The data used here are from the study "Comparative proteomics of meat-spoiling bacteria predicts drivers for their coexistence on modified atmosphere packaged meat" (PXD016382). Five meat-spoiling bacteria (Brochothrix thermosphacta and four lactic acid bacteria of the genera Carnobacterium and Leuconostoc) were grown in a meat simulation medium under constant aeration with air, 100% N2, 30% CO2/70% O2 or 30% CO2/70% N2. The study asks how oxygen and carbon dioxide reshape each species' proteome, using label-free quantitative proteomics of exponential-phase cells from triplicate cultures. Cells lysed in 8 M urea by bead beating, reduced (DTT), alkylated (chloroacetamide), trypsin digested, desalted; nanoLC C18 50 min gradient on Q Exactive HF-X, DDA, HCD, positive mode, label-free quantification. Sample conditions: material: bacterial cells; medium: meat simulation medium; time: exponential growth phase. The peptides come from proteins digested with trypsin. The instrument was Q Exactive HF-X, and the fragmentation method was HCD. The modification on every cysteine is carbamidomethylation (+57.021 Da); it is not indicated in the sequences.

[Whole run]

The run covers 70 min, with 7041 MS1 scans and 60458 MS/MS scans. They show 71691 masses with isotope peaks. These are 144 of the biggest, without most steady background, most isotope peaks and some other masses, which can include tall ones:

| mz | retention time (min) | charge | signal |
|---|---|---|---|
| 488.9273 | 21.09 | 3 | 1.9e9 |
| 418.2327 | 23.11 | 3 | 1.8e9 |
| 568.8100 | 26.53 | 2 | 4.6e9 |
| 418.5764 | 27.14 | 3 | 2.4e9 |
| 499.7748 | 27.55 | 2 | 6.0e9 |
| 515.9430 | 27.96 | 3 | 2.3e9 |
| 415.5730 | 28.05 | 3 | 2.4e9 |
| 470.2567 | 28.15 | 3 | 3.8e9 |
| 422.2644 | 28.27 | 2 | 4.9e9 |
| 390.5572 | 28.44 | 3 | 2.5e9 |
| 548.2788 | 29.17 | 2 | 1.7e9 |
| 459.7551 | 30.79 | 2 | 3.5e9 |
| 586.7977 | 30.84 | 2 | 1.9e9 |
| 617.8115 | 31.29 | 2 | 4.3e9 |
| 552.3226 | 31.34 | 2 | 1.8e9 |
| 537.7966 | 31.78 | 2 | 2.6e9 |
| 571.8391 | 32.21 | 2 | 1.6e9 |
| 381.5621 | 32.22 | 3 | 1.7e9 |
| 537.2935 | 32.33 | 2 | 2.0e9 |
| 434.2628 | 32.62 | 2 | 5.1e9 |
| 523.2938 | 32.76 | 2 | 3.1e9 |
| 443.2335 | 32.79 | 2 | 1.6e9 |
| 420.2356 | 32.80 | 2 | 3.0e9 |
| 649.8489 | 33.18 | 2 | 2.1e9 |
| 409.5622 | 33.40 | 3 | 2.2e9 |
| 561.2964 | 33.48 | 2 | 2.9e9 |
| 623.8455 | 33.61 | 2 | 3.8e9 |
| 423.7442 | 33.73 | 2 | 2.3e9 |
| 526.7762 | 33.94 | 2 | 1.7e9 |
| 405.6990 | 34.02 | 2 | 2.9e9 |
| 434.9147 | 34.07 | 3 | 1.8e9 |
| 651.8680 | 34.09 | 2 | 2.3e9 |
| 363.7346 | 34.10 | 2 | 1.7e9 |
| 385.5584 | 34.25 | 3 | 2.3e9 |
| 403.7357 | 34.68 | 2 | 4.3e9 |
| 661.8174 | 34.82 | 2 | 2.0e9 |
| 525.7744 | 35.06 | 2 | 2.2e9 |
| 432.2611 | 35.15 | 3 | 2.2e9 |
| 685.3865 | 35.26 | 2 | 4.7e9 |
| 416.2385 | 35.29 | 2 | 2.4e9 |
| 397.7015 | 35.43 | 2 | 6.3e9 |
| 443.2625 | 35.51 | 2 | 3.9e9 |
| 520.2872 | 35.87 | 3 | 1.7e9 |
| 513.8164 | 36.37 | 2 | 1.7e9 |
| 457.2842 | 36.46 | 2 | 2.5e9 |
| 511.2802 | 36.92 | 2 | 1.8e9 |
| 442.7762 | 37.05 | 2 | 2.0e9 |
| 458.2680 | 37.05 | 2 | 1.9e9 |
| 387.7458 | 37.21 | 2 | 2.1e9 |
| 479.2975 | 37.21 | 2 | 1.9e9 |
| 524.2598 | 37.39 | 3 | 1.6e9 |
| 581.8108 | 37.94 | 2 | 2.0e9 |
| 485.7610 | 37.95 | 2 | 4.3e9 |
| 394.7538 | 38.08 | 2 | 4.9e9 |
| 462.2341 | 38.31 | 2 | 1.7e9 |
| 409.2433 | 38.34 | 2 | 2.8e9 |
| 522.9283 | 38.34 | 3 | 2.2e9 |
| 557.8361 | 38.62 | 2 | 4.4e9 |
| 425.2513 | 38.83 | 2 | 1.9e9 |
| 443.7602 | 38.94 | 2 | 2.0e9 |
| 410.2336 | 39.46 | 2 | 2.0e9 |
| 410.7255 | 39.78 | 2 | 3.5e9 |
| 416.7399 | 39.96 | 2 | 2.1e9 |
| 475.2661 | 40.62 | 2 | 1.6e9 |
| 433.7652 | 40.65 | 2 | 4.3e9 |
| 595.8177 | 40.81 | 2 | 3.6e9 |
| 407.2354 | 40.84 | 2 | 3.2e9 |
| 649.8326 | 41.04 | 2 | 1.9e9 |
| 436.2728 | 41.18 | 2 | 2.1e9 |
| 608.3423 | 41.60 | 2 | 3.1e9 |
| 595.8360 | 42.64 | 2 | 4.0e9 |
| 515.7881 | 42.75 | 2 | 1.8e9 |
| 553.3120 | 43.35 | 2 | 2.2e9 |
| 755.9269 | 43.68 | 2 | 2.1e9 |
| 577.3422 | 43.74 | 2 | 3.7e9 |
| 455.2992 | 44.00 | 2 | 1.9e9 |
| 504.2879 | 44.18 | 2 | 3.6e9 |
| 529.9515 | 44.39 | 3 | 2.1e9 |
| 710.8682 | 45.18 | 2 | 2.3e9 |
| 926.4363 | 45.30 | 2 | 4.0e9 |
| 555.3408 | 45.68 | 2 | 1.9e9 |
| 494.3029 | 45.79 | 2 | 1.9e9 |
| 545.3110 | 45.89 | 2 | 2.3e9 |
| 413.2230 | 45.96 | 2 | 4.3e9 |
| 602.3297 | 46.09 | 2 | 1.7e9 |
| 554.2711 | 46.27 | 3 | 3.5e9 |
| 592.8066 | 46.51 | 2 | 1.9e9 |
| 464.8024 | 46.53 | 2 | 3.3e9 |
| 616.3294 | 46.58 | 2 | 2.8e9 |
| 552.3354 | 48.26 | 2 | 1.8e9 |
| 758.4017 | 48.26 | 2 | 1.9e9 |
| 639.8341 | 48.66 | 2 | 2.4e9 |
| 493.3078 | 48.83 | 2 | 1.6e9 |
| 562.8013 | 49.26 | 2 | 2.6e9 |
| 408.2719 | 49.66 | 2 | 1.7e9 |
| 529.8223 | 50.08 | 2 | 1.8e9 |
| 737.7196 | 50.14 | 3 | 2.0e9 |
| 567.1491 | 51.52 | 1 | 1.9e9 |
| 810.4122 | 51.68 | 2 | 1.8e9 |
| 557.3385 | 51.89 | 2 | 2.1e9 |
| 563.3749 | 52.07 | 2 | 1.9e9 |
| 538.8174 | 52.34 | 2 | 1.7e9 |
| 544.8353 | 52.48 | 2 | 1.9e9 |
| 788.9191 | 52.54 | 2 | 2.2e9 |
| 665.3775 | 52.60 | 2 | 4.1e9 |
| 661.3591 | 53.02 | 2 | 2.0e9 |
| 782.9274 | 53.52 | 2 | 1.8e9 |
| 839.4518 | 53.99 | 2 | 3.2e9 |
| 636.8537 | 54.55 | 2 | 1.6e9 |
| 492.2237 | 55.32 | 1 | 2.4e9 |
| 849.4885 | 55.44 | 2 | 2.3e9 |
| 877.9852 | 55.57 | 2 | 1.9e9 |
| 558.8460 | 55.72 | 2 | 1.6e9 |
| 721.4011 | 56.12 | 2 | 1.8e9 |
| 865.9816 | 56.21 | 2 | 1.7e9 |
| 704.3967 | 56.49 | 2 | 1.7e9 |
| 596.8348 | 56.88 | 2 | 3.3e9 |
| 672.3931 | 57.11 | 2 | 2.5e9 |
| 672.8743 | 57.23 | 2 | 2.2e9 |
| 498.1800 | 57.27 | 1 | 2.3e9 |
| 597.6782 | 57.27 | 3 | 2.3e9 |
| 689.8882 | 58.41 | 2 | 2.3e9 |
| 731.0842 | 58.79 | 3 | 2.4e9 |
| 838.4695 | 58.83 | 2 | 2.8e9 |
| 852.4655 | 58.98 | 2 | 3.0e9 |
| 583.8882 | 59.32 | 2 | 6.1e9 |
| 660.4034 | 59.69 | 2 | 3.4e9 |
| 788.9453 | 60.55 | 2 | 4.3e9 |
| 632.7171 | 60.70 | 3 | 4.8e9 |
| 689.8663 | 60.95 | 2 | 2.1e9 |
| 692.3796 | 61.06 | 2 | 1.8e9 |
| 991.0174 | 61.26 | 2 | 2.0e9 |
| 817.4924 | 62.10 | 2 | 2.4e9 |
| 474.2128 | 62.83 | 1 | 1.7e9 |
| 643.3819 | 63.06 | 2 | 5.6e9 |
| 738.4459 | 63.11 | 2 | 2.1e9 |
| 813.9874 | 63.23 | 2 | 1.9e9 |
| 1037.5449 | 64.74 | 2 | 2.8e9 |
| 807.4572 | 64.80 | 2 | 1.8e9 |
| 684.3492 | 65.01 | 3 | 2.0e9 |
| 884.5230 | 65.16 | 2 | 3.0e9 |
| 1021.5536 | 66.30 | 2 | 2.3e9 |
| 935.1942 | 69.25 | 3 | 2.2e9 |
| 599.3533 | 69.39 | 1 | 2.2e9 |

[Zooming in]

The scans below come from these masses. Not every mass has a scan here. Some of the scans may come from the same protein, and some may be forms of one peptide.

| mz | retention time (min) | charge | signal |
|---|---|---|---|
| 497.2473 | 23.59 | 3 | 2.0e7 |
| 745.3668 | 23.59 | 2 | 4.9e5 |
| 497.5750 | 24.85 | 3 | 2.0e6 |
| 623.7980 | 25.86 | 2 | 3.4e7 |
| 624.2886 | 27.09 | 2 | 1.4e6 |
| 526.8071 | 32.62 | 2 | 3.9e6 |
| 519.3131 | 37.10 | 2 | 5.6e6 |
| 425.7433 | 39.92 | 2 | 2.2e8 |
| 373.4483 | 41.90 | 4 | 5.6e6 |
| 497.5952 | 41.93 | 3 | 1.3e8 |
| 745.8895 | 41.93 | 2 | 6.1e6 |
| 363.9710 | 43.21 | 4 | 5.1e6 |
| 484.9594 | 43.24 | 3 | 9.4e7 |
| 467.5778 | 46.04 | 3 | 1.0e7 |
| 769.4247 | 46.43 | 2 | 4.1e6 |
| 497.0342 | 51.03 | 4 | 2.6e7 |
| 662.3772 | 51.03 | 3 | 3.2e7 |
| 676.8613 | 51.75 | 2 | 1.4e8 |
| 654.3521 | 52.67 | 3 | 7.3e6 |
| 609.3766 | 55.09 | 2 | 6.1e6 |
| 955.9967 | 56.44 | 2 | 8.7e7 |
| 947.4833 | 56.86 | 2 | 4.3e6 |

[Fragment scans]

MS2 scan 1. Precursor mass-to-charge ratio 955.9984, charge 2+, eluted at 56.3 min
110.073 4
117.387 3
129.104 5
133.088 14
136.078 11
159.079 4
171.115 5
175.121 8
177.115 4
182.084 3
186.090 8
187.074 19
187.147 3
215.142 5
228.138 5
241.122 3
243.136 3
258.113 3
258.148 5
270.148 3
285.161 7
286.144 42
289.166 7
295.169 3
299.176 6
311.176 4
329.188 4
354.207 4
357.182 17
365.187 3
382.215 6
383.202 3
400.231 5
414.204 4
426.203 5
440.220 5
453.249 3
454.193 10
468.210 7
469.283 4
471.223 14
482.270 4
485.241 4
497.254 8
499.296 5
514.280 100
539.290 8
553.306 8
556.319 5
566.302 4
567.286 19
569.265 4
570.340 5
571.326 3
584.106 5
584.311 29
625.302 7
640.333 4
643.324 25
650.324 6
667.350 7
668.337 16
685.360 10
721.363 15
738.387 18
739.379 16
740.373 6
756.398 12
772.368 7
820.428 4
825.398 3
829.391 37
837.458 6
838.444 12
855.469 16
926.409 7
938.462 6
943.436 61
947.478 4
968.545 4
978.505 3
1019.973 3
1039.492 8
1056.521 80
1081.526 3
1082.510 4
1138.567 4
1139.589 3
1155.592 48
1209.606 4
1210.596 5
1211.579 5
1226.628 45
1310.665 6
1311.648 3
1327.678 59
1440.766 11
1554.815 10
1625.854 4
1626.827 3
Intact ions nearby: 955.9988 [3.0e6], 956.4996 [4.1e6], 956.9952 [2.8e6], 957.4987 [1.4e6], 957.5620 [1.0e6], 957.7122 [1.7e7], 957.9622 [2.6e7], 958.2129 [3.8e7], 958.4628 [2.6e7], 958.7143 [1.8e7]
Fragment ions: {"y1 +R": 175.121, "y2 +N": 289.166, "y4 +PQ": 514.280, "y5 +E": 643.324, "y6 +E": 772.368, "y7 +G": 829.391, "y8 +N": 943.436, "y9 +L": 1056.521, "y10 +V": 1155.592, "y11 +A": 1226.628, "y12 +T": 1327.678, "y13 +L": 1440.766, "y14 +N": 1554.815, "y15 +A": 1625.854, "b2 +DA": 187.074, "b3 +V": 286.144, "b4 +A": 357.182, "b5 +N": 471.223, "b6 +L": 584.311, "b7 +T": 685.360, "b8 +A": 756.398, "b9 +V": 855.469, "b10 +L": 968.545, "y4-NH3": 497.254, "y8-NH3": 926.409, "y9-NH3": 1039.492, "y10-NH3": 1138.567, "y11-NH3": 1209.606, "b6-H2O": 566.302, "b6-NH3": 567.286, "b7-H2O": 667.350, "b7-NH3": 668.337, "b8-H2O": 738.387, "b8-NH3": 739.379, "b9-H2O": 837.458, "b9-NH3": 838.444, "a2": 159.079, "a3": 258.148, "a4": 329.188, "a6": 556.319, "parent-NH3(2+)": 947.478, "internal AV": 171.115, "internal AN": 186.090, "internal LT-CO": 187.147, "internal LT": 215.142, "internal NL": 228.138, "internal VAN": 285.161, "internal ANL": 299.176, "internal LNGE": 414.204}
Best match: DAVANLTAVLNGEEPQNR - 0.99
Protein: Bifunctional glyoxylate/hydroxypyruvate reductase B (CNY62_03675, A0A1D2LQ16)

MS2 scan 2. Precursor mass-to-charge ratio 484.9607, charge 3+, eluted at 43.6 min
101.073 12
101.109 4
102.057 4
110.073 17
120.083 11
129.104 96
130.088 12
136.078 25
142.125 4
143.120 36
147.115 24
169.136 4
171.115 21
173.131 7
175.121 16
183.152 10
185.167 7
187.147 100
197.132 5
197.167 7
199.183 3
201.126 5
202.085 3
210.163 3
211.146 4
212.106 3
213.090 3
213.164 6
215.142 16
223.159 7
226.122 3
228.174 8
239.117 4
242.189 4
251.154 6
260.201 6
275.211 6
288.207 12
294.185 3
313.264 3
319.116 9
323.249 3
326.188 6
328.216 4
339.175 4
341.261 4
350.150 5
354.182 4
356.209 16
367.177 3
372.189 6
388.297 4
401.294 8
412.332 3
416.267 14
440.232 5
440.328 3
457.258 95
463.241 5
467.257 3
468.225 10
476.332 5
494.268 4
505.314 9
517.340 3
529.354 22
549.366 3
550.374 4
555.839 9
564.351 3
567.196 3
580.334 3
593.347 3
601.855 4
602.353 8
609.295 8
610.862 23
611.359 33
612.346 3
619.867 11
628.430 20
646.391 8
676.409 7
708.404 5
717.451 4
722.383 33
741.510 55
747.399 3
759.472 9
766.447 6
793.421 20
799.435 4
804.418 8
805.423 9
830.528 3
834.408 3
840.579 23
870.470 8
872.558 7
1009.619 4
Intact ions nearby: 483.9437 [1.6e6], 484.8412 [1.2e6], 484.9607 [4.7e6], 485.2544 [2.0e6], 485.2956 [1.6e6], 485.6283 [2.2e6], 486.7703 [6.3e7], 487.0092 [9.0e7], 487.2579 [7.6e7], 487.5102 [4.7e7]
Fragment ions: {"y1 +K": 147.115, "y2 +K": 275.211, "y3 +L": 388.297, "y4 +E": 517.340, "y5 +E": 646.391, "y6 +L": 759.472, "y7 +L": 872.558, "y8 +H": 1009.619, "y8(2+)": 505.314, "y9(2+) +T": 555.839, "y10(2+) +Q": 619.867, "y11(2+) +I": 676.409, "b2 +TI": 215.142, "y1-H2O": 129.104, "y1-NH3": 130.088, "y10-H2O(2+)": 610.862, "y10-NH3(2+)": 611.359, "b2-H2O": 197.132, "a2": 187.147, "internal QTH": 367.177, "imm. Q": 101.073, "imm. K": 101.109, "imm. E": 102.057, "imm. H": 110.073}
Best match: TIQTHLLEELKK - 0.99
Protein: Bifunctional glyoxylate/hydroxypyruvate reductase B (CNY62_03675, A0A1D2LQ16)
Looks chimeric with: KVLVLGLAR/2 at m/z 484.84, with y1 175.121, b2 228.174, b3 341.261, y4 416.267, b4 440.328, y5 529.354, y7 741.510, y8 840.579

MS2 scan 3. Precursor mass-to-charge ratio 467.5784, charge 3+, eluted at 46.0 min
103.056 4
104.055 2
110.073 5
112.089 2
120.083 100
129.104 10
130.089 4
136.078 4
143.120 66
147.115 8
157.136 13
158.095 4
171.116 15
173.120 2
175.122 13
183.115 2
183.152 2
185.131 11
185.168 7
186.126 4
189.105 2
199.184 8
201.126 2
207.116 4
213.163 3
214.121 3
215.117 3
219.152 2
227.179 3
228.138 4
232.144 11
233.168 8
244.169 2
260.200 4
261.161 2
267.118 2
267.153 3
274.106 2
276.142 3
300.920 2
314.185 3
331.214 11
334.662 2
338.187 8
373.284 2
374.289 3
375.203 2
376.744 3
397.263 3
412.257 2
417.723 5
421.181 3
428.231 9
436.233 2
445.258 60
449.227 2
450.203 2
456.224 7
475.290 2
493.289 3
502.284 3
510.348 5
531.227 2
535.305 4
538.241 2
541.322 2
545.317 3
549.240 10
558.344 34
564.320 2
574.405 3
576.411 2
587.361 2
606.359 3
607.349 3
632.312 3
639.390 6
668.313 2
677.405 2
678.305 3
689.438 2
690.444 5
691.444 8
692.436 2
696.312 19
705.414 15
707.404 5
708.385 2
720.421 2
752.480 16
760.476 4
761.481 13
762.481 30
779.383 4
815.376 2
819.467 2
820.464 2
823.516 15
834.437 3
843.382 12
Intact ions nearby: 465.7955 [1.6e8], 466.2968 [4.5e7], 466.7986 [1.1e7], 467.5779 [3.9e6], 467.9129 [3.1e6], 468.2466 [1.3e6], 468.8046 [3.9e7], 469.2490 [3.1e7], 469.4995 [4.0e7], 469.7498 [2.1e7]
Fragment ions: {"y1 +R": 175.122, "y2 +G": 232.144, "y3 +V": 331.214, "y4 +N": 445.258, "y5 +I": 558.344, "y6 +F": 705.414, "b2 +M(+15.99)K": 276.142, "b5 +DSA": 549.240, "b6 +F": 696.312, "b7 +F": 843.382, "y1-NH3": 158.095, "y2-NH3": 215.117, "y3-NH3": 314.185, "y4-NH3": 428.231, "y5-NH3": 541.322, "b5-H2O": 531.227, "b6-CH4SO": 632.312, "b6-H2O": 678.305, "b7-CH4SO": 779.383, "a6": 668.313, "internal NV-CO": 186.126, "internal NV": 214.121, "internal IN": 228.138, "internal FI-CO": 233.168, "internal FI": 261.161, "internal DSA": 274.106, "internal DSAF": 421.181, "imm. M": 104.055, "imm. R-NH3": 112.089, "imm. F": 120.083}
Best match: M(+15.99)KDSAFFINVGR - 0.99
Protein: Bifunctional glyoxylate/hydroxypyruvate reductase B (CNY62_03675, A0A1D2LQ16)

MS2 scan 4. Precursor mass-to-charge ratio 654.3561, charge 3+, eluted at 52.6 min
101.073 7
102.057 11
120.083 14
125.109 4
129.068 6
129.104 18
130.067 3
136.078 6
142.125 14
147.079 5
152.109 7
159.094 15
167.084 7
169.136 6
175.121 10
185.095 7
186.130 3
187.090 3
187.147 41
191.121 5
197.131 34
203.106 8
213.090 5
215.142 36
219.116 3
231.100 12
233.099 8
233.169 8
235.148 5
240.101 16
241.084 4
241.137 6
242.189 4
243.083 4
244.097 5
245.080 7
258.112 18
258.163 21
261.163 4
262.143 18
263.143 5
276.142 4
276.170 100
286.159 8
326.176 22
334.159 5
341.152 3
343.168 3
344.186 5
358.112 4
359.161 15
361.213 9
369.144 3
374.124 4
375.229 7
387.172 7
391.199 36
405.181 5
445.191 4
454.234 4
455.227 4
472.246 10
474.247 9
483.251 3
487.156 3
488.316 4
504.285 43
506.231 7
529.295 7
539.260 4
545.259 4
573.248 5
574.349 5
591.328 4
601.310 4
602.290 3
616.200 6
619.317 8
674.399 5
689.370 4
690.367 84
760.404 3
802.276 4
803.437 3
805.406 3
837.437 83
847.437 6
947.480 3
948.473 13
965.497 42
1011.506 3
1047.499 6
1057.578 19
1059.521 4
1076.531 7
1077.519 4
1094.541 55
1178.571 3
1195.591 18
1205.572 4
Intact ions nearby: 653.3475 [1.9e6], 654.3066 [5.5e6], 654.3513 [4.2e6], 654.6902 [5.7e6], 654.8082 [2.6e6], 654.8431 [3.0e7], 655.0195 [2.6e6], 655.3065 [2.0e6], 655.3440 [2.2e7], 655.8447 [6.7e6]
Fragment ions: {"y1 +R": 175.121, "y6": 689.370, "y7 +A": 760.404, "y8 +S": 847.437, "y10 +PL": 1057.578, "y10(2+)": 529.295, "b2 +WV": 286.159, "y9-NH3(2+)": 472.246, "a2": 258.163, "imm. Q": 101.073, "imm. Y": 136.078, "imm. W": 159.094}
Best match: WVYVDQLPLSAN(+0.98)GKVDR - 0.35; another sequence or form - 0.65
Protein: D-alanine--D-alanyl carrier protein ligase (dltA, A0A1D2LZF9), if the peptide is right

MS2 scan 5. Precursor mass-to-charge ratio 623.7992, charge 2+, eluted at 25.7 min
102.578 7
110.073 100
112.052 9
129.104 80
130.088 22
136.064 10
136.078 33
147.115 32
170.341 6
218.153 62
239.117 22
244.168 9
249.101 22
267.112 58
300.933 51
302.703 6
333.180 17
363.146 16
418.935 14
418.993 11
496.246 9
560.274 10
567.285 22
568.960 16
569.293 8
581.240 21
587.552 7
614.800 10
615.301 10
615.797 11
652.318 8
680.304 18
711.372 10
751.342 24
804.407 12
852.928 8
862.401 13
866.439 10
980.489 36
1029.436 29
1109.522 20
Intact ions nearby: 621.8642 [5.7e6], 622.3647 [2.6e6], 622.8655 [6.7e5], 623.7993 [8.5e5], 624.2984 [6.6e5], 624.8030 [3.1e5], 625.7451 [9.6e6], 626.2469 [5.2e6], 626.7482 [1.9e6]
Fragment ions: {"y1 +K": 147.115, "y2 +A": 218.153, "y3 +D": 333.180, "y4 +Y": 496.246, "y5 +A": 567.285, "y8 +AEV": 866.439, "y9 +N": 980.489, "y10 +E": 1109.522, "b2 +HE": 267.112, "b5 +NAE": 581.240, "b6 +V": 680.304, "b7 +A": 751.342, "b9 +YD": 1029.436, "y1-H2O": 129.104, "y1-NH3": 130.088, "b2-H2O": 249.101, "b3-H2O": 363.146, "a2": 239.117, "parent-H2O(2+)": 614.800, "imm. H": 110.073, "imm. Y": 136.078, "parent-H2O(2+) iso1": 615.301, "parent-H2O(2+) iso2": 615.797}
Best match: HENAEVAYDAK - 0.99
Protein: Bifunctional glyoxylate/hydroxypyruvate reductase B (CNY62_03675, A0A1D2LQ16)

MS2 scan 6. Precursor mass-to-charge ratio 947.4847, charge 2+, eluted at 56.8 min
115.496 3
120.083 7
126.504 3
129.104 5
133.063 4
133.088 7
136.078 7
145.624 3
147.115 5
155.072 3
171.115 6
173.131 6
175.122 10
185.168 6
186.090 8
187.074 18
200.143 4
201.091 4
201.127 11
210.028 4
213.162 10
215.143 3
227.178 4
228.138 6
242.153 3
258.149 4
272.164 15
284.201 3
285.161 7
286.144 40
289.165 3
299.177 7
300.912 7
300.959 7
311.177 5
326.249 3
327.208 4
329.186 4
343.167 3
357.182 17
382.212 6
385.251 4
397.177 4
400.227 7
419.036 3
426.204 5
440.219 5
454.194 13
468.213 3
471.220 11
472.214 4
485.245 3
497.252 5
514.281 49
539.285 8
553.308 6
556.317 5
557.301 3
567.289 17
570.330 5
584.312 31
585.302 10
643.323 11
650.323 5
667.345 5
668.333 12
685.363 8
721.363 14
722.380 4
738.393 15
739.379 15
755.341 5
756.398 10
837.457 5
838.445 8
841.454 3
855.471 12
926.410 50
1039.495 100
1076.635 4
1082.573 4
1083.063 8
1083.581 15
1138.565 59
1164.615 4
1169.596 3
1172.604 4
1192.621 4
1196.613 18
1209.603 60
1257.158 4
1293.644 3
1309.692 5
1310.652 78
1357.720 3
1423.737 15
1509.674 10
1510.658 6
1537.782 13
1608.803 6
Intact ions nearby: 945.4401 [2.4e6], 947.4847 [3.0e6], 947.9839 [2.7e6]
Fragment ions: no ion series assigned
Best match: unassigned

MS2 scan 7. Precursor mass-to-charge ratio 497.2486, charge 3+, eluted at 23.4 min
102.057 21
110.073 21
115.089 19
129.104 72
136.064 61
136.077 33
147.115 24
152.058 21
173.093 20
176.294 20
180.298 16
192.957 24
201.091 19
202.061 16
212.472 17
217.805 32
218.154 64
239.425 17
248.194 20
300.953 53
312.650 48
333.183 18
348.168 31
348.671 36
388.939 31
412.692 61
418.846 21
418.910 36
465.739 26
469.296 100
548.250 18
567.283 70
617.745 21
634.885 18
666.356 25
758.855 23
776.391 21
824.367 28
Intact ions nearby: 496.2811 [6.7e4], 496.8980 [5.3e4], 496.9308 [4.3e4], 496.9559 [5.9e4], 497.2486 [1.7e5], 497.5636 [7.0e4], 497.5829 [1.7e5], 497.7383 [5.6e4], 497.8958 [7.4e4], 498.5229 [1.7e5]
Relative to scan 5, this peptide measures about 243.14 Da heavier. The peaks in common include that scan's y1, y2, y3 and y5. Shifted by that mass: that scan's b5 to 824.367 (b7 here).
Fragment ions: {"y1 +K": 147.115, "y2 +A": 218.154, "y3 +D": 333.183, "y5 +AY": 567.283, "y6 +V": 666.356, "b5(2+)": 312.650, "b6(2+) +A": 348.168, "b7 +E": 824.367, "b7(2+)": 412.692, "y1-H2O": 129.104, "imm. E": 102.057, "imm. H": 110.073, "imm. Y": 136.077}
Best match: SRHENAEVAYDAK - 0.99
Protein: Bifunctional glyoxylate/hydroxypyruvate reductase B (CNY62_03675, A0A1D2LQ16)

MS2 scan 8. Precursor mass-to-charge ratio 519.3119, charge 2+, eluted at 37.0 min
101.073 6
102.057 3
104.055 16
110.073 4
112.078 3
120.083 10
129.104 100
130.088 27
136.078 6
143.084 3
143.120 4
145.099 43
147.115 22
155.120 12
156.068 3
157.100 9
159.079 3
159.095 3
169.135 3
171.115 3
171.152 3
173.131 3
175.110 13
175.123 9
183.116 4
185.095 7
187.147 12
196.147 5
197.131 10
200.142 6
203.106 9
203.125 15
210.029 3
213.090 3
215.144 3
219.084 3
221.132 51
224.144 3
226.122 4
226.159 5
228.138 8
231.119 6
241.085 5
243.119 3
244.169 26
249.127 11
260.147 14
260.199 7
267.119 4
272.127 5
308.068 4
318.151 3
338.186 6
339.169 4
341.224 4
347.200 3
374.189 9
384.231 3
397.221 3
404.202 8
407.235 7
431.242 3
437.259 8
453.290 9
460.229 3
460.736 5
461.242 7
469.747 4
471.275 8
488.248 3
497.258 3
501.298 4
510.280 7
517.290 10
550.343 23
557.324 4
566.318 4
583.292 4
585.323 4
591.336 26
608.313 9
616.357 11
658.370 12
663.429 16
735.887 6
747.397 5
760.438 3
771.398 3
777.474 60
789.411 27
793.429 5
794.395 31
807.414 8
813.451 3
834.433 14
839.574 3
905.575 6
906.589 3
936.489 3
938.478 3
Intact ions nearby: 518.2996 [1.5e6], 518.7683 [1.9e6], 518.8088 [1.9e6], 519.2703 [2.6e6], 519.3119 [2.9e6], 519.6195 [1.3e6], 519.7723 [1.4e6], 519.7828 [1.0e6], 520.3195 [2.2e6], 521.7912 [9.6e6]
Fragment ions: {"y1 +R": 175.123, "y2 +Y": 338.186, "y3 +V": 437.259, "y4 +I": 550.343, "y5 +I": 663.429, "y6 +N": 777.474, "y7 +K": 905.575, "y7(2+)": 453.290, "b2 +MK": 260.147, "b3 +N": 374.189, "y6-NH3": 760.438, "b2-NH3": 243.119, "imm. M": 104.055, "imm. Y": 136.078}
Best match: MKNIIVYR at M+1 - 0.99
Protein: Bifunctional glyoxylate/hydroxypyruvate reductase B (CNY62_03675, A0A1D2LQ16)

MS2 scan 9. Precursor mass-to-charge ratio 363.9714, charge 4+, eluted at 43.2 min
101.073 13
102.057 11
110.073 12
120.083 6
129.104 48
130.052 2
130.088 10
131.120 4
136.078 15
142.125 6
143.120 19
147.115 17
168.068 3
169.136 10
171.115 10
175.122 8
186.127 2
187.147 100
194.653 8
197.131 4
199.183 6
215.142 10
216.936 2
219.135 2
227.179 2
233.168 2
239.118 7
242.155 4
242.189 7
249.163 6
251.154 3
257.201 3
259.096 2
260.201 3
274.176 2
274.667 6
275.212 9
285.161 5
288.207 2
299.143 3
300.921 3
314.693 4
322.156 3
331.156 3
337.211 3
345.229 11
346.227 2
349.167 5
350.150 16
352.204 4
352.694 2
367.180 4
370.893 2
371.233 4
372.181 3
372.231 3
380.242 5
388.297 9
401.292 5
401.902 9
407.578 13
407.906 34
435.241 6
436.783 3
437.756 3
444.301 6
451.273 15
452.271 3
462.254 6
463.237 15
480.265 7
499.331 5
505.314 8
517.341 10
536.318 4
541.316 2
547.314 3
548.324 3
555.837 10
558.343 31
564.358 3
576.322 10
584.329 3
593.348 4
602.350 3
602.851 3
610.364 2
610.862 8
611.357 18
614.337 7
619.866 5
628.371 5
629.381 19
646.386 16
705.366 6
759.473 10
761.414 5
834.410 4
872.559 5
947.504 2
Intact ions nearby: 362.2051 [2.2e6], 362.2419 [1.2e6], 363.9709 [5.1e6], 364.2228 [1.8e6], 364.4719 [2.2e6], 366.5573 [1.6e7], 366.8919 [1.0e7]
The same neutral mass as scan 2, at another charge and at about the same time. Shared peaks include scan 2's y3, y4, y5, y6, y7, y8(2+), y9(2+) and y10(2+).
Fragment ions: {"y1 +K": 147.115, "y2 +K": 275.212, "y3 +L": 388.297, "y3(2+)": 194.653, "y4 +E": 517.341, "y5 +E": 646.386, "y6 +L": 759.473, "y6(2+)": 380.242, "y7 +L": 872.559, "y7(2+)": 436.783, "y8(2+) +H": 505.314, "y8(3+)": 337.211, "y9(2+) +T": 555.837, "y9(3+)": 370.893, "y10(2+) +Q": 619.866, "y11(3+) +I": 451.273, "b2 +TI": 215.142, "y1-H2O": 129.104, "y1-NH3": 130.088, "y2-H2O": 257.201, "y4-H2O": 499.331, "y5-H2O": 628.371, "y5-H2O(2+)": 314.693, "y6-H2O(2+)": 371.233, "y10-H2O(2+)": 610.862, "y10-NH3(2+)": 611.357, "b2-H2O": 197.131, "a2": 187.147, "internal QTH-H2O": 349.167, "internal THL": 352.204, "internal QTH": 367.180, "internal LEE": 372.181, "internal IQTH": 480.265, "imm. Q": 101.073, "imm. E": 102.057, "imm. H": 110.073}
Best match: TIQTHLLEELKK - 0.99
Protein: Bifunctional glyoxylate/hydroxypyruvate reductase B (CNY62_03675, A0A1D2LQ16)

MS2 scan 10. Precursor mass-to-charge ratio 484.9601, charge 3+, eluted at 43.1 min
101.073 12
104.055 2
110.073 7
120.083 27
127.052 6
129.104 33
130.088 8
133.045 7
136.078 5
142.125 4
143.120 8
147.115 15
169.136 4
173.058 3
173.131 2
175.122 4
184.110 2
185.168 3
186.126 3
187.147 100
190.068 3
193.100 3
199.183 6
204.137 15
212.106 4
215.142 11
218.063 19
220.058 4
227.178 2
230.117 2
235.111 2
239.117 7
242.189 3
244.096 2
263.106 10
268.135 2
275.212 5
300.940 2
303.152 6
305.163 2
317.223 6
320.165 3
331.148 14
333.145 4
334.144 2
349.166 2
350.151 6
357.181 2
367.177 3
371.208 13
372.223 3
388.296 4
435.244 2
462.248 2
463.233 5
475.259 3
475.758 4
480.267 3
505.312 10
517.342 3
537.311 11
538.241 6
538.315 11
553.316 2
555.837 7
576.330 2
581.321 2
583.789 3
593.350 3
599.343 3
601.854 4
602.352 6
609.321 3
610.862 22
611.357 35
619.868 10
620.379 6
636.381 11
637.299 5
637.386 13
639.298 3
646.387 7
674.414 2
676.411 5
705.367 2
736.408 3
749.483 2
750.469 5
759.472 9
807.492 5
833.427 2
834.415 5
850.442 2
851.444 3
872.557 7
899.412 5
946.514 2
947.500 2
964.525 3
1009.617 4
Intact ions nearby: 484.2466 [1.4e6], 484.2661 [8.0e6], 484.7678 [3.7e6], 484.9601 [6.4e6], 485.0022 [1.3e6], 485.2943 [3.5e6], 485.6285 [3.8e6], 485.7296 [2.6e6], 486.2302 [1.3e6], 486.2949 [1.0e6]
Same precursor as scan 2 and at about the same time. Shared peaks include scan 2's y5, y6, y7, y8, y8(2+), y9(2+), y10(2+) and y11(2+).
Fragment ions: {"y1 +K": 147.115, "y2 +K": 275.212, "y3 +L": 388.296, "y4 +E": 517.342, "y5 +E": 646.387, "y6 +L": 759.472, "y7 +L": 872.557, "y8 +H": 1009.617, "y8(2+)": 505.312, "y9(2+) +T": 555.837, "y10(2+) +Q": 619.868, "y11(2+) +I": 676.411, "b2 +TI": 215.142, "b7": 807.492, "y1-H2O": 129.104, "y1-NH3": 130.088, "y10-H2O(2+)": 610.862, "y10-NH3(2+)": 611.357, "b10-NH3(2+)": 581.321, "a2": 187.147, "internal QTH-H2O": 349.166, "internal QTH": 367.177, "internal IQTH": 480.267, "imm. Q": 101.073, "imm. H": 110.073}
Best match: TIQTHLLEELKK - 0.99
Protein: Bifunctional glyoxylate/hydroxypyruvate reductase B (CNY62_03675, A0A1D2LQ16)
Looks chimeric with: CGIVGYIGK/2 at m/z 483.76, with y2 204.137, b2 218.063, y3 317.223, b3 331.148, y5 537.311, y6 636.381

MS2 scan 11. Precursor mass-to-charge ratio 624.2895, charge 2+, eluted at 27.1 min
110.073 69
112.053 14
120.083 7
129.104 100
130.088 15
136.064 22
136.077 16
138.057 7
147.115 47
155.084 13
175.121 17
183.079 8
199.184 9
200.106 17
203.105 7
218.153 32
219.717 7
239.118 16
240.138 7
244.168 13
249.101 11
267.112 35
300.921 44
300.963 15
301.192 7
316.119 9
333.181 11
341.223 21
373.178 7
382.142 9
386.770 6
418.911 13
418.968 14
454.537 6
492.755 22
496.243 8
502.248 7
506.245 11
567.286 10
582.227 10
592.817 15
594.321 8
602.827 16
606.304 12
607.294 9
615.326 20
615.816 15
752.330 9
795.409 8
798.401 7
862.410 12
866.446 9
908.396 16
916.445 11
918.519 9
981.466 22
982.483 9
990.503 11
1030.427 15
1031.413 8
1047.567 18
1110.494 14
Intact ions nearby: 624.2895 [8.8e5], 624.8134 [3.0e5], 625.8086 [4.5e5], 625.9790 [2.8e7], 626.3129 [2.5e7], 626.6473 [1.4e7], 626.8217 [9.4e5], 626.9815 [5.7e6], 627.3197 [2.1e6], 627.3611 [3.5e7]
Compared with scan 5, the neutral mass is about 0.98 Da heavier. The peaks in common include scan 5's b2, y1, y2, y3, y4, y5 and y8. Moved by the same mass: scan 5's b5 to 582.227, b7 to 752.330, b9 to 1030.427, y9 to 981.466.
Fragment ions: {"y1 +K": 147.115, "y2 +A": 218.153, "y3 +D": 333.181, "y4 +Y": 496.243, "y5 +A": 567.286, "y8 +AEV": 866.446, "y9 +N(+0.98)": 981.466, "b2 +HE": 267.112, "b3 +N(+0.98)": 382.142, "b5 +AE": 582.227, "b7 +VA": 752.330, "b9 +YD": 1030.427, "y1-H2O": 129.104, "y1-NH3": 130.088, "b2-H2O": 249.101, "a2": 239.118, "internal EN(+0.98)A": 316.119, "imm. H": 110.073, "imm. Y": 136.077}
Best match: HEN(+0.98)AEVAYDAK - 0.99
Protein: Bifunctional glyoxylate/hydroxypyruvate reductase B (CNY62_03675, A0A1D2LQ16)

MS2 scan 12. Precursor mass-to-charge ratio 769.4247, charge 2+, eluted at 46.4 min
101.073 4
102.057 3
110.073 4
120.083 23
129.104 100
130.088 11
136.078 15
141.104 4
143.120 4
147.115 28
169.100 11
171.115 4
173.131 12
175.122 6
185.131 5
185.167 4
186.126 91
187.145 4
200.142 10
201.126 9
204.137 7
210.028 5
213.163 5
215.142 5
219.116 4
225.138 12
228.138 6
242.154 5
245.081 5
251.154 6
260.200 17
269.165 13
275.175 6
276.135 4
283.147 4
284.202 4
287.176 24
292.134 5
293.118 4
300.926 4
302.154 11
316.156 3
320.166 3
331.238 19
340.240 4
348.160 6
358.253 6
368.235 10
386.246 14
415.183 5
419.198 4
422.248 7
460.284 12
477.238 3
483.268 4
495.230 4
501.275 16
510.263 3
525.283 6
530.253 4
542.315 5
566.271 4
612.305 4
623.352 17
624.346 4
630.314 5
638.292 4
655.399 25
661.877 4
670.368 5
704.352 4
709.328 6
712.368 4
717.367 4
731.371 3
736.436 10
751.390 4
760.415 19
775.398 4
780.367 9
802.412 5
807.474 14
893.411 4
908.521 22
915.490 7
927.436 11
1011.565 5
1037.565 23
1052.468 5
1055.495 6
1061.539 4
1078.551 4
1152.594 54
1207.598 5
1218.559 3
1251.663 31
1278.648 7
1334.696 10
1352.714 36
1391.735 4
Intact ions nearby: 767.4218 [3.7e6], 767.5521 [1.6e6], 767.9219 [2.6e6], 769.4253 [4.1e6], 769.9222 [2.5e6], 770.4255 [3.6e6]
Fragment ions: {"y1 +K": 147.115, "y2 +L": 260.200, "y3 +A": 331.238, "y4 +E": 460.284, "y5 +Y": 623.352, "y6 +L": 736.436, "y7 +A": 807.474, "y8 +T": 908.521, "y9 +E": 1037.565, "y10 +D": 1152.594, "y11 +V": 1251.663, "y12 +T": 1352.714, "b2 +GK": 186.126, "b3 +T": 287.176, "b4 +V": 386.246, "b5 +D": 501.275, "b6 +E": 630.314, "b7 +T": 731.371, "b8 +A": 802.412, "b9 +L": 915.490, "b10 +Y": 1078.551, "b11 +E": 1207.598, "b12 +A": 1278.648, "b13 +L": 1391.735, "y1-H2O": 129.104, "y1-NH3": 130.088, "y12-H2O": 1334.696, "b2-NH3": 169.100, "b3-H2O": 269.165, "b4-H2O": 368.235, "b5-H2O": 483.268, "b6-H2O": 612.305, "b10-NH3": 1061.539, "a4": 358.253, "parent-H2O(2+)": 760.415, "internal TV-CO": 173.131, "internal AL": 185.131, "internal TV": 201.126, "internal DE": 245.081, "internal YE": 293.118, "internal TVD": 316.156, "internal ALYE": 477.238, "imm. E": 102.057, "imm. Y": 136.078}
Best match: GKTVDETALYEALK - 0.90
Protein: Bifunctional glyoxylate/hydroxypyruvate reductase B (CNY62_03675, A0A1D2LQ16)

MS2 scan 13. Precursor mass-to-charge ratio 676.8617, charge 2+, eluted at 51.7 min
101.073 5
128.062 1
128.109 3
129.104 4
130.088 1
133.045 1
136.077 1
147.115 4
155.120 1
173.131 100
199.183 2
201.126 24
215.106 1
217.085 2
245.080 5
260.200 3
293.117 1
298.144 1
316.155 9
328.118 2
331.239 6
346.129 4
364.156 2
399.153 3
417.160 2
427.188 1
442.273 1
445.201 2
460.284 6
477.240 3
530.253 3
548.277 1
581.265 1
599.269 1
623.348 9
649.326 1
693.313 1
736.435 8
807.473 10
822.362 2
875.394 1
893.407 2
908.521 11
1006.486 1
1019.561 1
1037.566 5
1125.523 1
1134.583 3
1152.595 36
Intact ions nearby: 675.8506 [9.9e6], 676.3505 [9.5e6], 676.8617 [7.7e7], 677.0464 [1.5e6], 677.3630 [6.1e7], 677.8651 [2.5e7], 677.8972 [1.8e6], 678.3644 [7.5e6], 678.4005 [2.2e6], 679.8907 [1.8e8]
Against scan 12, the neutral mass is about 185.13 Da lighter. The peaks in common include scan 12's y3, y4, y5, y6, y7, y8, y9 and y10. Moved by the same mass: scan 12's b4 to 201.126 (b2 here), b5 to 316.155 (b3 here).
Fragment ions: {"y1 +K": 147.115, "y2 +L": 260.200, "y3 +A": 331.239, "y4 +E": 460.284, "y5 +Y": 623.348, "y6 +L": 736.435, "y7 +A": 807.473, "y8 +T": 908.521, "y9 +E": 1037.566, "y10 +D": 1152.595, "b2 +TV": 201.126, "b3 +D": 316.155, "b4 +E": 445.201, "y1-H2O": 129.104, "y1-NH3": 130.088, "y4-H2O": 442.273, "y9-H2O": 1019.561, "y10-H2O": 1134.583, "b3-H2O": 298.144, "b4-H2O": 427.188, "a2": 173.131, "internal VD": 215.106, "internal DE-CO": 217.085, "internal DE": 245.080, "internal YE": 293.117, "internal DET-H2O": 328.118, "internal DET": 346.129, "internal YEA": 364.156, "internal ALYE": 477.240, "imm. Y": 136.077}
Best match: TVDETALYEALK - 0.99
Protein: Bifunctional glyoxylate/hydroxypyruvate reductase B (CNY62_03675, A0A1D2LQ16)

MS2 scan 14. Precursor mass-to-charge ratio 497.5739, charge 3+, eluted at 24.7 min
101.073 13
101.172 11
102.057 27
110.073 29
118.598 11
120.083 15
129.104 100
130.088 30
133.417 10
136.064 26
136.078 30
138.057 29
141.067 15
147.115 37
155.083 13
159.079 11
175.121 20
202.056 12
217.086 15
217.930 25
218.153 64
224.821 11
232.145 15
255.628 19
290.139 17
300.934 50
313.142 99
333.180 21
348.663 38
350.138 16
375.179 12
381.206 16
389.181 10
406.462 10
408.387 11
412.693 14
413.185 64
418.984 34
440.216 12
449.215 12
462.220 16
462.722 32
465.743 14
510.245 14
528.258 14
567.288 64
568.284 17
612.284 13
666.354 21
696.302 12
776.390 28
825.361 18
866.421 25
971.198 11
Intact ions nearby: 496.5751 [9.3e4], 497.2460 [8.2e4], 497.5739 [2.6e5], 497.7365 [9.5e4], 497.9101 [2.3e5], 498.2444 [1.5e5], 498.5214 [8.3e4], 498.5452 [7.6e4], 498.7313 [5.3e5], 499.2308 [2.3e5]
Compared with scan 7, this peptide measures about 0.98 Da heavier. The peaks in common include that scan's y1, y2, y3, y5 and y6. Moved by the same mass, divided by the ion's charge: that scan's b5(2+) to 313.142, b6(2+) to 348.663, b7 to 825.361, b7(2+) to 413.185.
Fragment ions: {"y1 +K": 147.115, "y2 +A": 218.153, "y3 +D": 333.180, "y5 +AY": 567.288, "y6 +V": 666.354, "b3 +SRH": 381.206, "b4 +E": 510.245, "b4(2+)": 255.628, "b5(2+) +N(+0.98)": 313.142, "b6(2+) +A": 348.663, "b7 +E": 825.361, "b7(2+)": 413.185, "b8(2+) +V": 462.722, "y1-H2O": 129.104, "y1-NH3": 130.088, "internal AYD": 350.138, "imm. E": 102.057, "imm. H": 110.073, "imm. Y": 136.078}
Best match: SRHEN(+0.98)AEVAYDAK - 0.99
Protein: Bifunctional glyoxylate/hydroxypyruvate reductase B (CNY62_03675, A0A1D2LQ16)

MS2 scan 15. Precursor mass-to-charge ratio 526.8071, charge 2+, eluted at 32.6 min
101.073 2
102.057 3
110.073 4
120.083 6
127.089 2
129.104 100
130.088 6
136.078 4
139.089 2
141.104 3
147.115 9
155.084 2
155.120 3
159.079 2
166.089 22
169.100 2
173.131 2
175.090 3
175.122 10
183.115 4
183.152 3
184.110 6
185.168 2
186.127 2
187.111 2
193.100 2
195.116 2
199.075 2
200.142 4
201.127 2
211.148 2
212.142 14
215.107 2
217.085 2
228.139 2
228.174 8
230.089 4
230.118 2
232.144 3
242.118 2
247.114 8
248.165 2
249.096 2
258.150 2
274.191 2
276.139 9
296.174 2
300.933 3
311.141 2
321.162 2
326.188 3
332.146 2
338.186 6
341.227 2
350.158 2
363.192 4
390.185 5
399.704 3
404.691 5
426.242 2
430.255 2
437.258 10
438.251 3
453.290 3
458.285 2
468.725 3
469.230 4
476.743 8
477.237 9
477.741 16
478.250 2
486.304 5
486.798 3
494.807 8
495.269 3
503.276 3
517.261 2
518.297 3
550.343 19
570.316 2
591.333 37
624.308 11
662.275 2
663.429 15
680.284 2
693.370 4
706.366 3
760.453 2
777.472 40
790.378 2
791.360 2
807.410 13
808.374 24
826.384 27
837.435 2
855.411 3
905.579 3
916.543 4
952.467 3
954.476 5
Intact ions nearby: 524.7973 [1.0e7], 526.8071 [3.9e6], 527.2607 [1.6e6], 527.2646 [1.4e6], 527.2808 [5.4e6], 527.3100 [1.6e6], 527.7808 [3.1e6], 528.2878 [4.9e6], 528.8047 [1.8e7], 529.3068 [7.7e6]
Fragment ions: {"y1 +R": 175.122, "y2 +Y": 338.186, "y3 +V": 437.258, "y4 +I": 550.343, "y5 +I": 663.429, "y6 +N": 777.472, "y7 +K": 905.579, "y7(2+)": 453.290, "b2 +M(+15.99)K": 276.139, "b3 +N": 390.185, "b4 +I": 503.276, "y2-NH3": 321.162, "y6-NH3": 760.453, "b2-CH4SO": 212.142, "b3-CH4SO": 326.188, "parent-CH4SO(2+)": 494.807, "parent-NH3(2+)": 518.297, "imm. Y": 136.078}
Best match: M(+15.99)KNIIVYR - 0.99
Protein: Bifunctional glyoxylate/hydroxypyruvate reductase B (CNY62_03675, A0A1D2LQ16)

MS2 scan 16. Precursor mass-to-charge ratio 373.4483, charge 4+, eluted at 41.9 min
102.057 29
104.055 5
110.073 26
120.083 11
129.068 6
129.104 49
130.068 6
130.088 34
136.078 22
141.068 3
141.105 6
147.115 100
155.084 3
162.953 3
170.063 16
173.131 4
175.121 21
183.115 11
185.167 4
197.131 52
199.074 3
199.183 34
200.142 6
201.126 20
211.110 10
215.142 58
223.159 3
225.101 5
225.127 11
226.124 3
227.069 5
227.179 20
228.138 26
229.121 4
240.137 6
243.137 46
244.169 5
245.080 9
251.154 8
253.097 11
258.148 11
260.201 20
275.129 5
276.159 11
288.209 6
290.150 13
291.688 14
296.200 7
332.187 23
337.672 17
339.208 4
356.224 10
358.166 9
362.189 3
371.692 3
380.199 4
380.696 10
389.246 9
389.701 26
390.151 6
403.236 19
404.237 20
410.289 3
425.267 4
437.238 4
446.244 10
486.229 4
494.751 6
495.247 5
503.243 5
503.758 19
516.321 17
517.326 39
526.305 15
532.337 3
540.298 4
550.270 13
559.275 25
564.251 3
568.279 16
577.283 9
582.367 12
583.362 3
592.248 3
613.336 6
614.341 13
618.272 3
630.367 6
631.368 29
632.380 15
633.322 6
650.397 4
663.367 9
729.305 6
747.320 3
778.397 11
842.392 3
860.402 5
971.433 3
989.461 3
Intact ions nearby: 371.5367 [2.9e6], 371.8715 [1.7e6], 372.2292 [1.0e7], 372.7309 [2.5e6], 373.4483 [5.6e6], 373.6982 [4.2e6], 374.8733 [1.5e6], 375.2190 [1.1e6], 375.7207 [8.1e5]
Fragment ions: {"y1 +K": 147.115, "y2 +E": 276.159, "y3 +L": 389.246, "y4 +H": 526.305, "y5 +H": 663.367, "y5(2+)": 332.187, "y6 +D": 778.397, "y6(2+)": 389.701, "y7(2+) +I": 446.244, "y8(2+) +D": 503.758, "y9(2+) +E": 568.279, "b2 +IE": 243.137, "b3 +L": 356.224, "y1-H2O": 129.104, "y1-NH3": 130.088, "y2-H2O": 258.148, "y2-NH3(2+)": 130.068, "y6-H2O(2+)": 380.696, "y7-H2O(2+)": 437.238, "y8-H2O(2+)": 494.751, "y8-NH3(2+)": 495.247, "y9-H2O(2+)": 559.275, "b2-H2O": 225.127, "a2": 215.142, "internal LED": 358.166, "internal HLE-H2O": 362.189, "internal HLE": 380.199, "internal IDHH": 503.243, "imm. E": 102.057, "imm. H": 110.073}
Best match: IELEDIDHHLEK - 0.99
Protein: D-alanine--D-alanyl carrier protein ligase (dltA, A0A1D2LZF9)

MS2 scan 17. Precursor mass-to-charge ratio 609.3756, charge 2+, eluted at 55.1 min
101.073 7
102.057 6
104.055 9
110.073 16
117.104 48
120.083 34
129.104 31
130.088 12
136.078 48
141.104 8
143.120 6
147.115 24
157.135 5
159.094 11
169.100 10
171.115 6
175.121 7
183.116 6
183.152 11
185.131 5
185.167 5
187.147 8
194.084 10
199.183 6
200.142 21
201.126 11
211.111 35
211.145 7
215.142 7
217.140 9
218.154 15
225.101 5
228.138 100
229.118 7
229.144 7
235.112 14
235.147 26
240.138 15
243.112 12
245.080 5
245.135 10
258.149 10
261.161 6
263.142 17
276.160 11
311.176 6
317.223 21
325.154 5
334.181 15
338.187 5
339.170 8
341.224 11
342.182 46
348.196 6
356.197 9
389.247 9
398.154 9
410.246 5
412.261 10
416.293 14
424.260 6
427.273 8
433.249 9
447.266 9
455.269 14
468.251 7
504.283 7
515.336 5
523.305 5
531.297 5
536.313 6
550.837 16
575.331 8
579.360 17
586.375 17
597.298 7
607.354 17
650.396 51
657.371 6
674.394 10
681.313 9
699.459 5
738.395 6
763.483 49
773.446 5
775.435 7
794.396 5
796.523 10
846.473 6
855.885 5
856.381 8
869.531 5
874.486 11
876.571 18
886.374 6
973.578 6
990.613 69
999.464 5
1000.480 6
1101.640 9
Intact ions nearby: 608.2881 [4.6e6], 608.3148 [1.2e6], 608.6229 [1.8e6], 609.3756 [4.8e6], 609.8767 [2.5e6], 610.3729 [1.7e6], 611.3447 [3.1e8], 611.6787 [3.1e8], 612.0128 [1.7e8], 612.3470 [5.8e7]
Fragment ions: {"y1 +K": 147.115, "y2 +A": 218.154, "y3 +V": 317.223, "y4 +V": 416.293, "y5 +Y": 579.360, "y6 +A": 650.396, "y7 +I": 763.483, "y8 +L": 876.571, "y9 +N": 990.613, "b2 +VQ": 228.138, "b3 +N": 342.182, "b4 +L": 455.269, "y1-H2O": 129.104, "y1-NH3": 130.088, "y2-NH3": 201.126, "y9-NH3": 973.578, "y10-NH3": 1101.640, "b2-NH3": 211.111, "b3-NH3": 325.154, "a2": 200.142, "a4": 427.273, "internal VA-CO": 143.120, "internal IA-CO": 157.135, "internal VA": 171.115, "internal IA": 185.131, "internal AY": 235.112, "internal YV-CO": 235.147, "internal QN": 243.112, "internal YV": 263.142, "internal AYV": 334.181, "internal NLI": 341.224, "internal IAY": 348.196, "internal QNL": 356.197, "internal NLIA": 412.261, "internal AYVV": 433.249, "internal IAYV": 447.266, "imm. Q": 101.073, "imm. Y": 136.078}
Best match: VQNLIAYVVAK - 0.99
Protein: D-alanine--D-alanyl carrier protein ligase (dltA, A0A1D2LZF9)

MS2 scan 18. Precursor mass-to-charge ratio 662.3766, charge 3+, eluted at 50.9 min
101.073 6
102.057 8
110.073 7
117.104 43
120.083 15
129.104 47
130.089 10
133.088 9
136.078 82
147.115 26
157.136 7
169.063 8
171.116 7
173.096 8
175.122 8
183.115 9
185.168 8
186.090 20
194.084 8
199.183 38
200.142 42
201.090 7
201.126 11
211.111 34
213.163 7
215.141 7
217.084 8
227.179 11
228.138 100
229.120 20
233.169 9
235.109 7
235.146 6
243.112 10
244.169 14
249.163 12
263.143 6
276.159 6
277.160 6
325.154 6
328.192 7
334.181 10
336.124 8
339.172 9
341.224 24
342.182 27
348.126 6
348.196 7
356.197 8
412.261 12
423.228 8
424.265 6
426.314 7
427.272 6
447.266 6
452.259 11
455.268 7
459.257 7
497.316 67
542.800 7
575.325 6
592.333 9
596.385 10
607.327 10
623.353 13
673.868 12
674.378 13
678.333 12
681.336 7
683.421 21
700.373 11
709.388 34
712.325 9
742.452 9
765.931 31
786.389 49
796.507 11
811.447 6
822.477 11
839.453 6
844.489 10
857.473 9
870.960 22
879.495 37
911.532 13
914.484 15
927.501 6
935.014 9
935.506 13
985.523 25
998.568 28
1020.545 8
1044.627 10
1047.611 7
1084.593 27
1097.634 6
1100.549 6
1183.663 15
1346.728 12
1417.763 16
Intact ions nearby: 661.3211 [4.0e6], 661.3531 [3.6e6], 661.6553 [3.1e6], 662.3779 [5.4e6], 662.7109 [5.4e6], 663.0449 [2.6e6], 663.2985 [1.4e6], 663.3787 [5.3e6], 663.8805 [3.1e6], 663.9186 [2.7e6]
Against scan 17, this peptide measures about 767.37 Da heavier. Recurring here: scan 17's b2, b3, b4 and y1. Shifted by that mass: that scan's y2 to 985.523 (y8 here), y3 to 1084.593 (y9 here), y4 to 1183.663 (y10 here), y5 to 1346.728 (y11 here), y6 to 1417.763 (y12 here).
Fragment ions: {"y1 +K": 147.115, "y2 +E": 276.159, "y3 +F": 423.228, "y6 +PHE": 786.389, "y7 +K": 914.484, "y8 +A": 985.523, "y9 +V": 1084.593, "y9(2+)": 542.800, "y10 +V": 1183.663, "y10(2+)": 592.333, "y11 +Y": 1346.728, "y11(2+)": 673.868, "y12 +A": 1417.763, "y12(2+)": 709.388, "y13(2+) +I": 765.931, "y14(2+) +L": 822.477, "y15(2+) +N": 879.495, "b2 +VQ": 228.138, "b3 +N": 342.182, "b4 +L": 455.268, "y1-H2O": 129.104, "y1-NH3": 130.089, "y16-NH3(2+)": 935.014, "b2-NH3": 211.111, "b3-NH3": 325.154, "a2": 200.142, "a4": 427.272, "internal VA": 171.116, "internal LI-CO": 199.183, "internal LI": 227.179, "internal AY": 235.109, "internal YV-CO": 235.146, "internal QN": 243.112, "internal YV": 263.143, "internal AYV": 334.181, "internal NLI": 341.224, "internal IAY": 348.196, "internal QNL": 356.197, "internal NLIA": 412.261, "internal IAYV": 447.266, "imm. Q": 101.073, "imm. E": 102.057, "imm. H": 110.073, "imm. F": 120.083, "imm. Y": 136.078}
Best match: VQNLIAYVVAKPHEFEK - 0.99
Protein: D-alanine--D-alanyl carrier protein ligase (dltA, A0A1D2LZF9)

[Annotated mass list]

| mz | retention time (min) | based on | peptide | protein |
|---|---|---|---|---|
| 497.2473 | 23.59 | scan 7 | SRHENAEVAYDAK | Bifunctional glyoxylate/hydroxypyruvate reductase B (A0A1D2LQ16) |
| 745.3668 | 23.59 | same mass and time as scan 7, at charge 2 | SRHENAEVAYDAK | Bifunctional glyoxylate/hydroxypyruvate reductase B (A0A1D2LQ16) |
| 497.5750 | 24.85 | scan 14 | SRHEN(+0.98)AEVAYDAK | Bifunctional glyoxylate/hydroxypyruvate reductase B (A0A1D2LQ16) |
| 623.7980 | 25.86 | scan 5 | HENAEVAYDAK | Bifunctional glyoxylate/hydroxypyruvate reductase B (A0A1D2LQ16) |
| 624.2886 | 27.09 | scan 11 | HEN(+0.98)AEVAYDAK | Bifunctional glyoxylate/hydroxypyruvate reductase B (A0A1D2LQ16) |
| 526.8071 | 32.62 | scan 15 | M(+15.99)KNIIVYR | Bifunctional glyoxylate/hydroxypyruvate reductase B (A0A1D2LQ16) |
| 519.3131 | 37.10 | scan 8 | MKNIIVYR at M+1 | Bifunctional glyoxylate/hydroxypyruvate reductase B (A0A1D2LQ16) |
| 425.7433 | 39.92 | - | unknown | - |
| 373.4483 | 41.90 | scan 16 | IELEDIDHHLEK | dltA |
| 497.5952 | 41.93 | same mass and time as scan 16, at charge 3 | IELEDIDHHLEK | dltA |
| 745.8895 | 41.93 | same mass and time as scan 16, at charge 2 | IELEDIDHHLEK | dltA |
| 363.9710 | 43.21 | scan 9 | TIQTHLLEELKK | Bifunctional glyoxylate/hydroxypyruvate reductase B (A0A1D2LQ16) |
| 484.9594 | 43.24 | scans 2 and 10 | TIQTHLLEELKK | Bifunctional glyoxylate/hydroxypyruvate reductase B (A0A1D2LQ16) |
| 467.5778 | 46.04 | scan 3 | M(+15.99)KDSAFFINVGR | Bifunctional glyoxylate/hydroxypyruvate reductase B (A0A1D2LQ16) |
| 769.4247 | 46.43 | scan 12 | GKTVDETALYEALK | Bifunctional glyoxylate/hydroxypyruvate reductase B (A0A1D2LQ16) |
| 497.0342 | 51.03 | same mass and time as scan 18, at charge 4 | VQNLIAYVVAKPHEFEK | dltA |
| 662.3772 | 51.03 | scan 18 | VQNLIAYVVAKPHEFEK | dltA |
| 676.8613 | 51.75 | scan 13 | TVDETALYEALK | Bifunctional glyoxylate/hydroxypyruvate reductase B (A0A1D2LQ16) |
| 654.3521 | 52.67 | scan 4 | WVYVDQLPLSAN(+0.98)GKVDR (only a guess) | dltA, if the peptide is right |
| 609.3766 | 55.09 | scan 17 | VQNLIAYVVAK | dltA |
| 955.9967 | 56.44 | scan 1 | DAVANLTAVLNGEEPQNR | Bifunctional glyoxylate/hydroxypyruvate reductase B (A0A1D2LQ16) |
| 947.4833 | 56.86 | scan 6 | unknown | - |

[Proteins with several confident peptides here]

- Scans 1, 2, 3, 5, 7, 8, 9, 10, 11, 12, 13, 14 and 15: 8 peptides of Bifunctional glyoxylate/hydroxypyruvate reductase B (CNY62_03675, A0A1D2LQ16). These scans cover residues 1-20, 180-192, 229-254 and 303-320 of its 322 residues.
- Scans 16, 17 and 18: 3 peptides of D-alanine--D-alanyl carrier protein ligase (dltA, A0A1D2LZF9). These scans cover residues 410-421 and 439-455 of its 505 residues. Scan 4 may belong here too.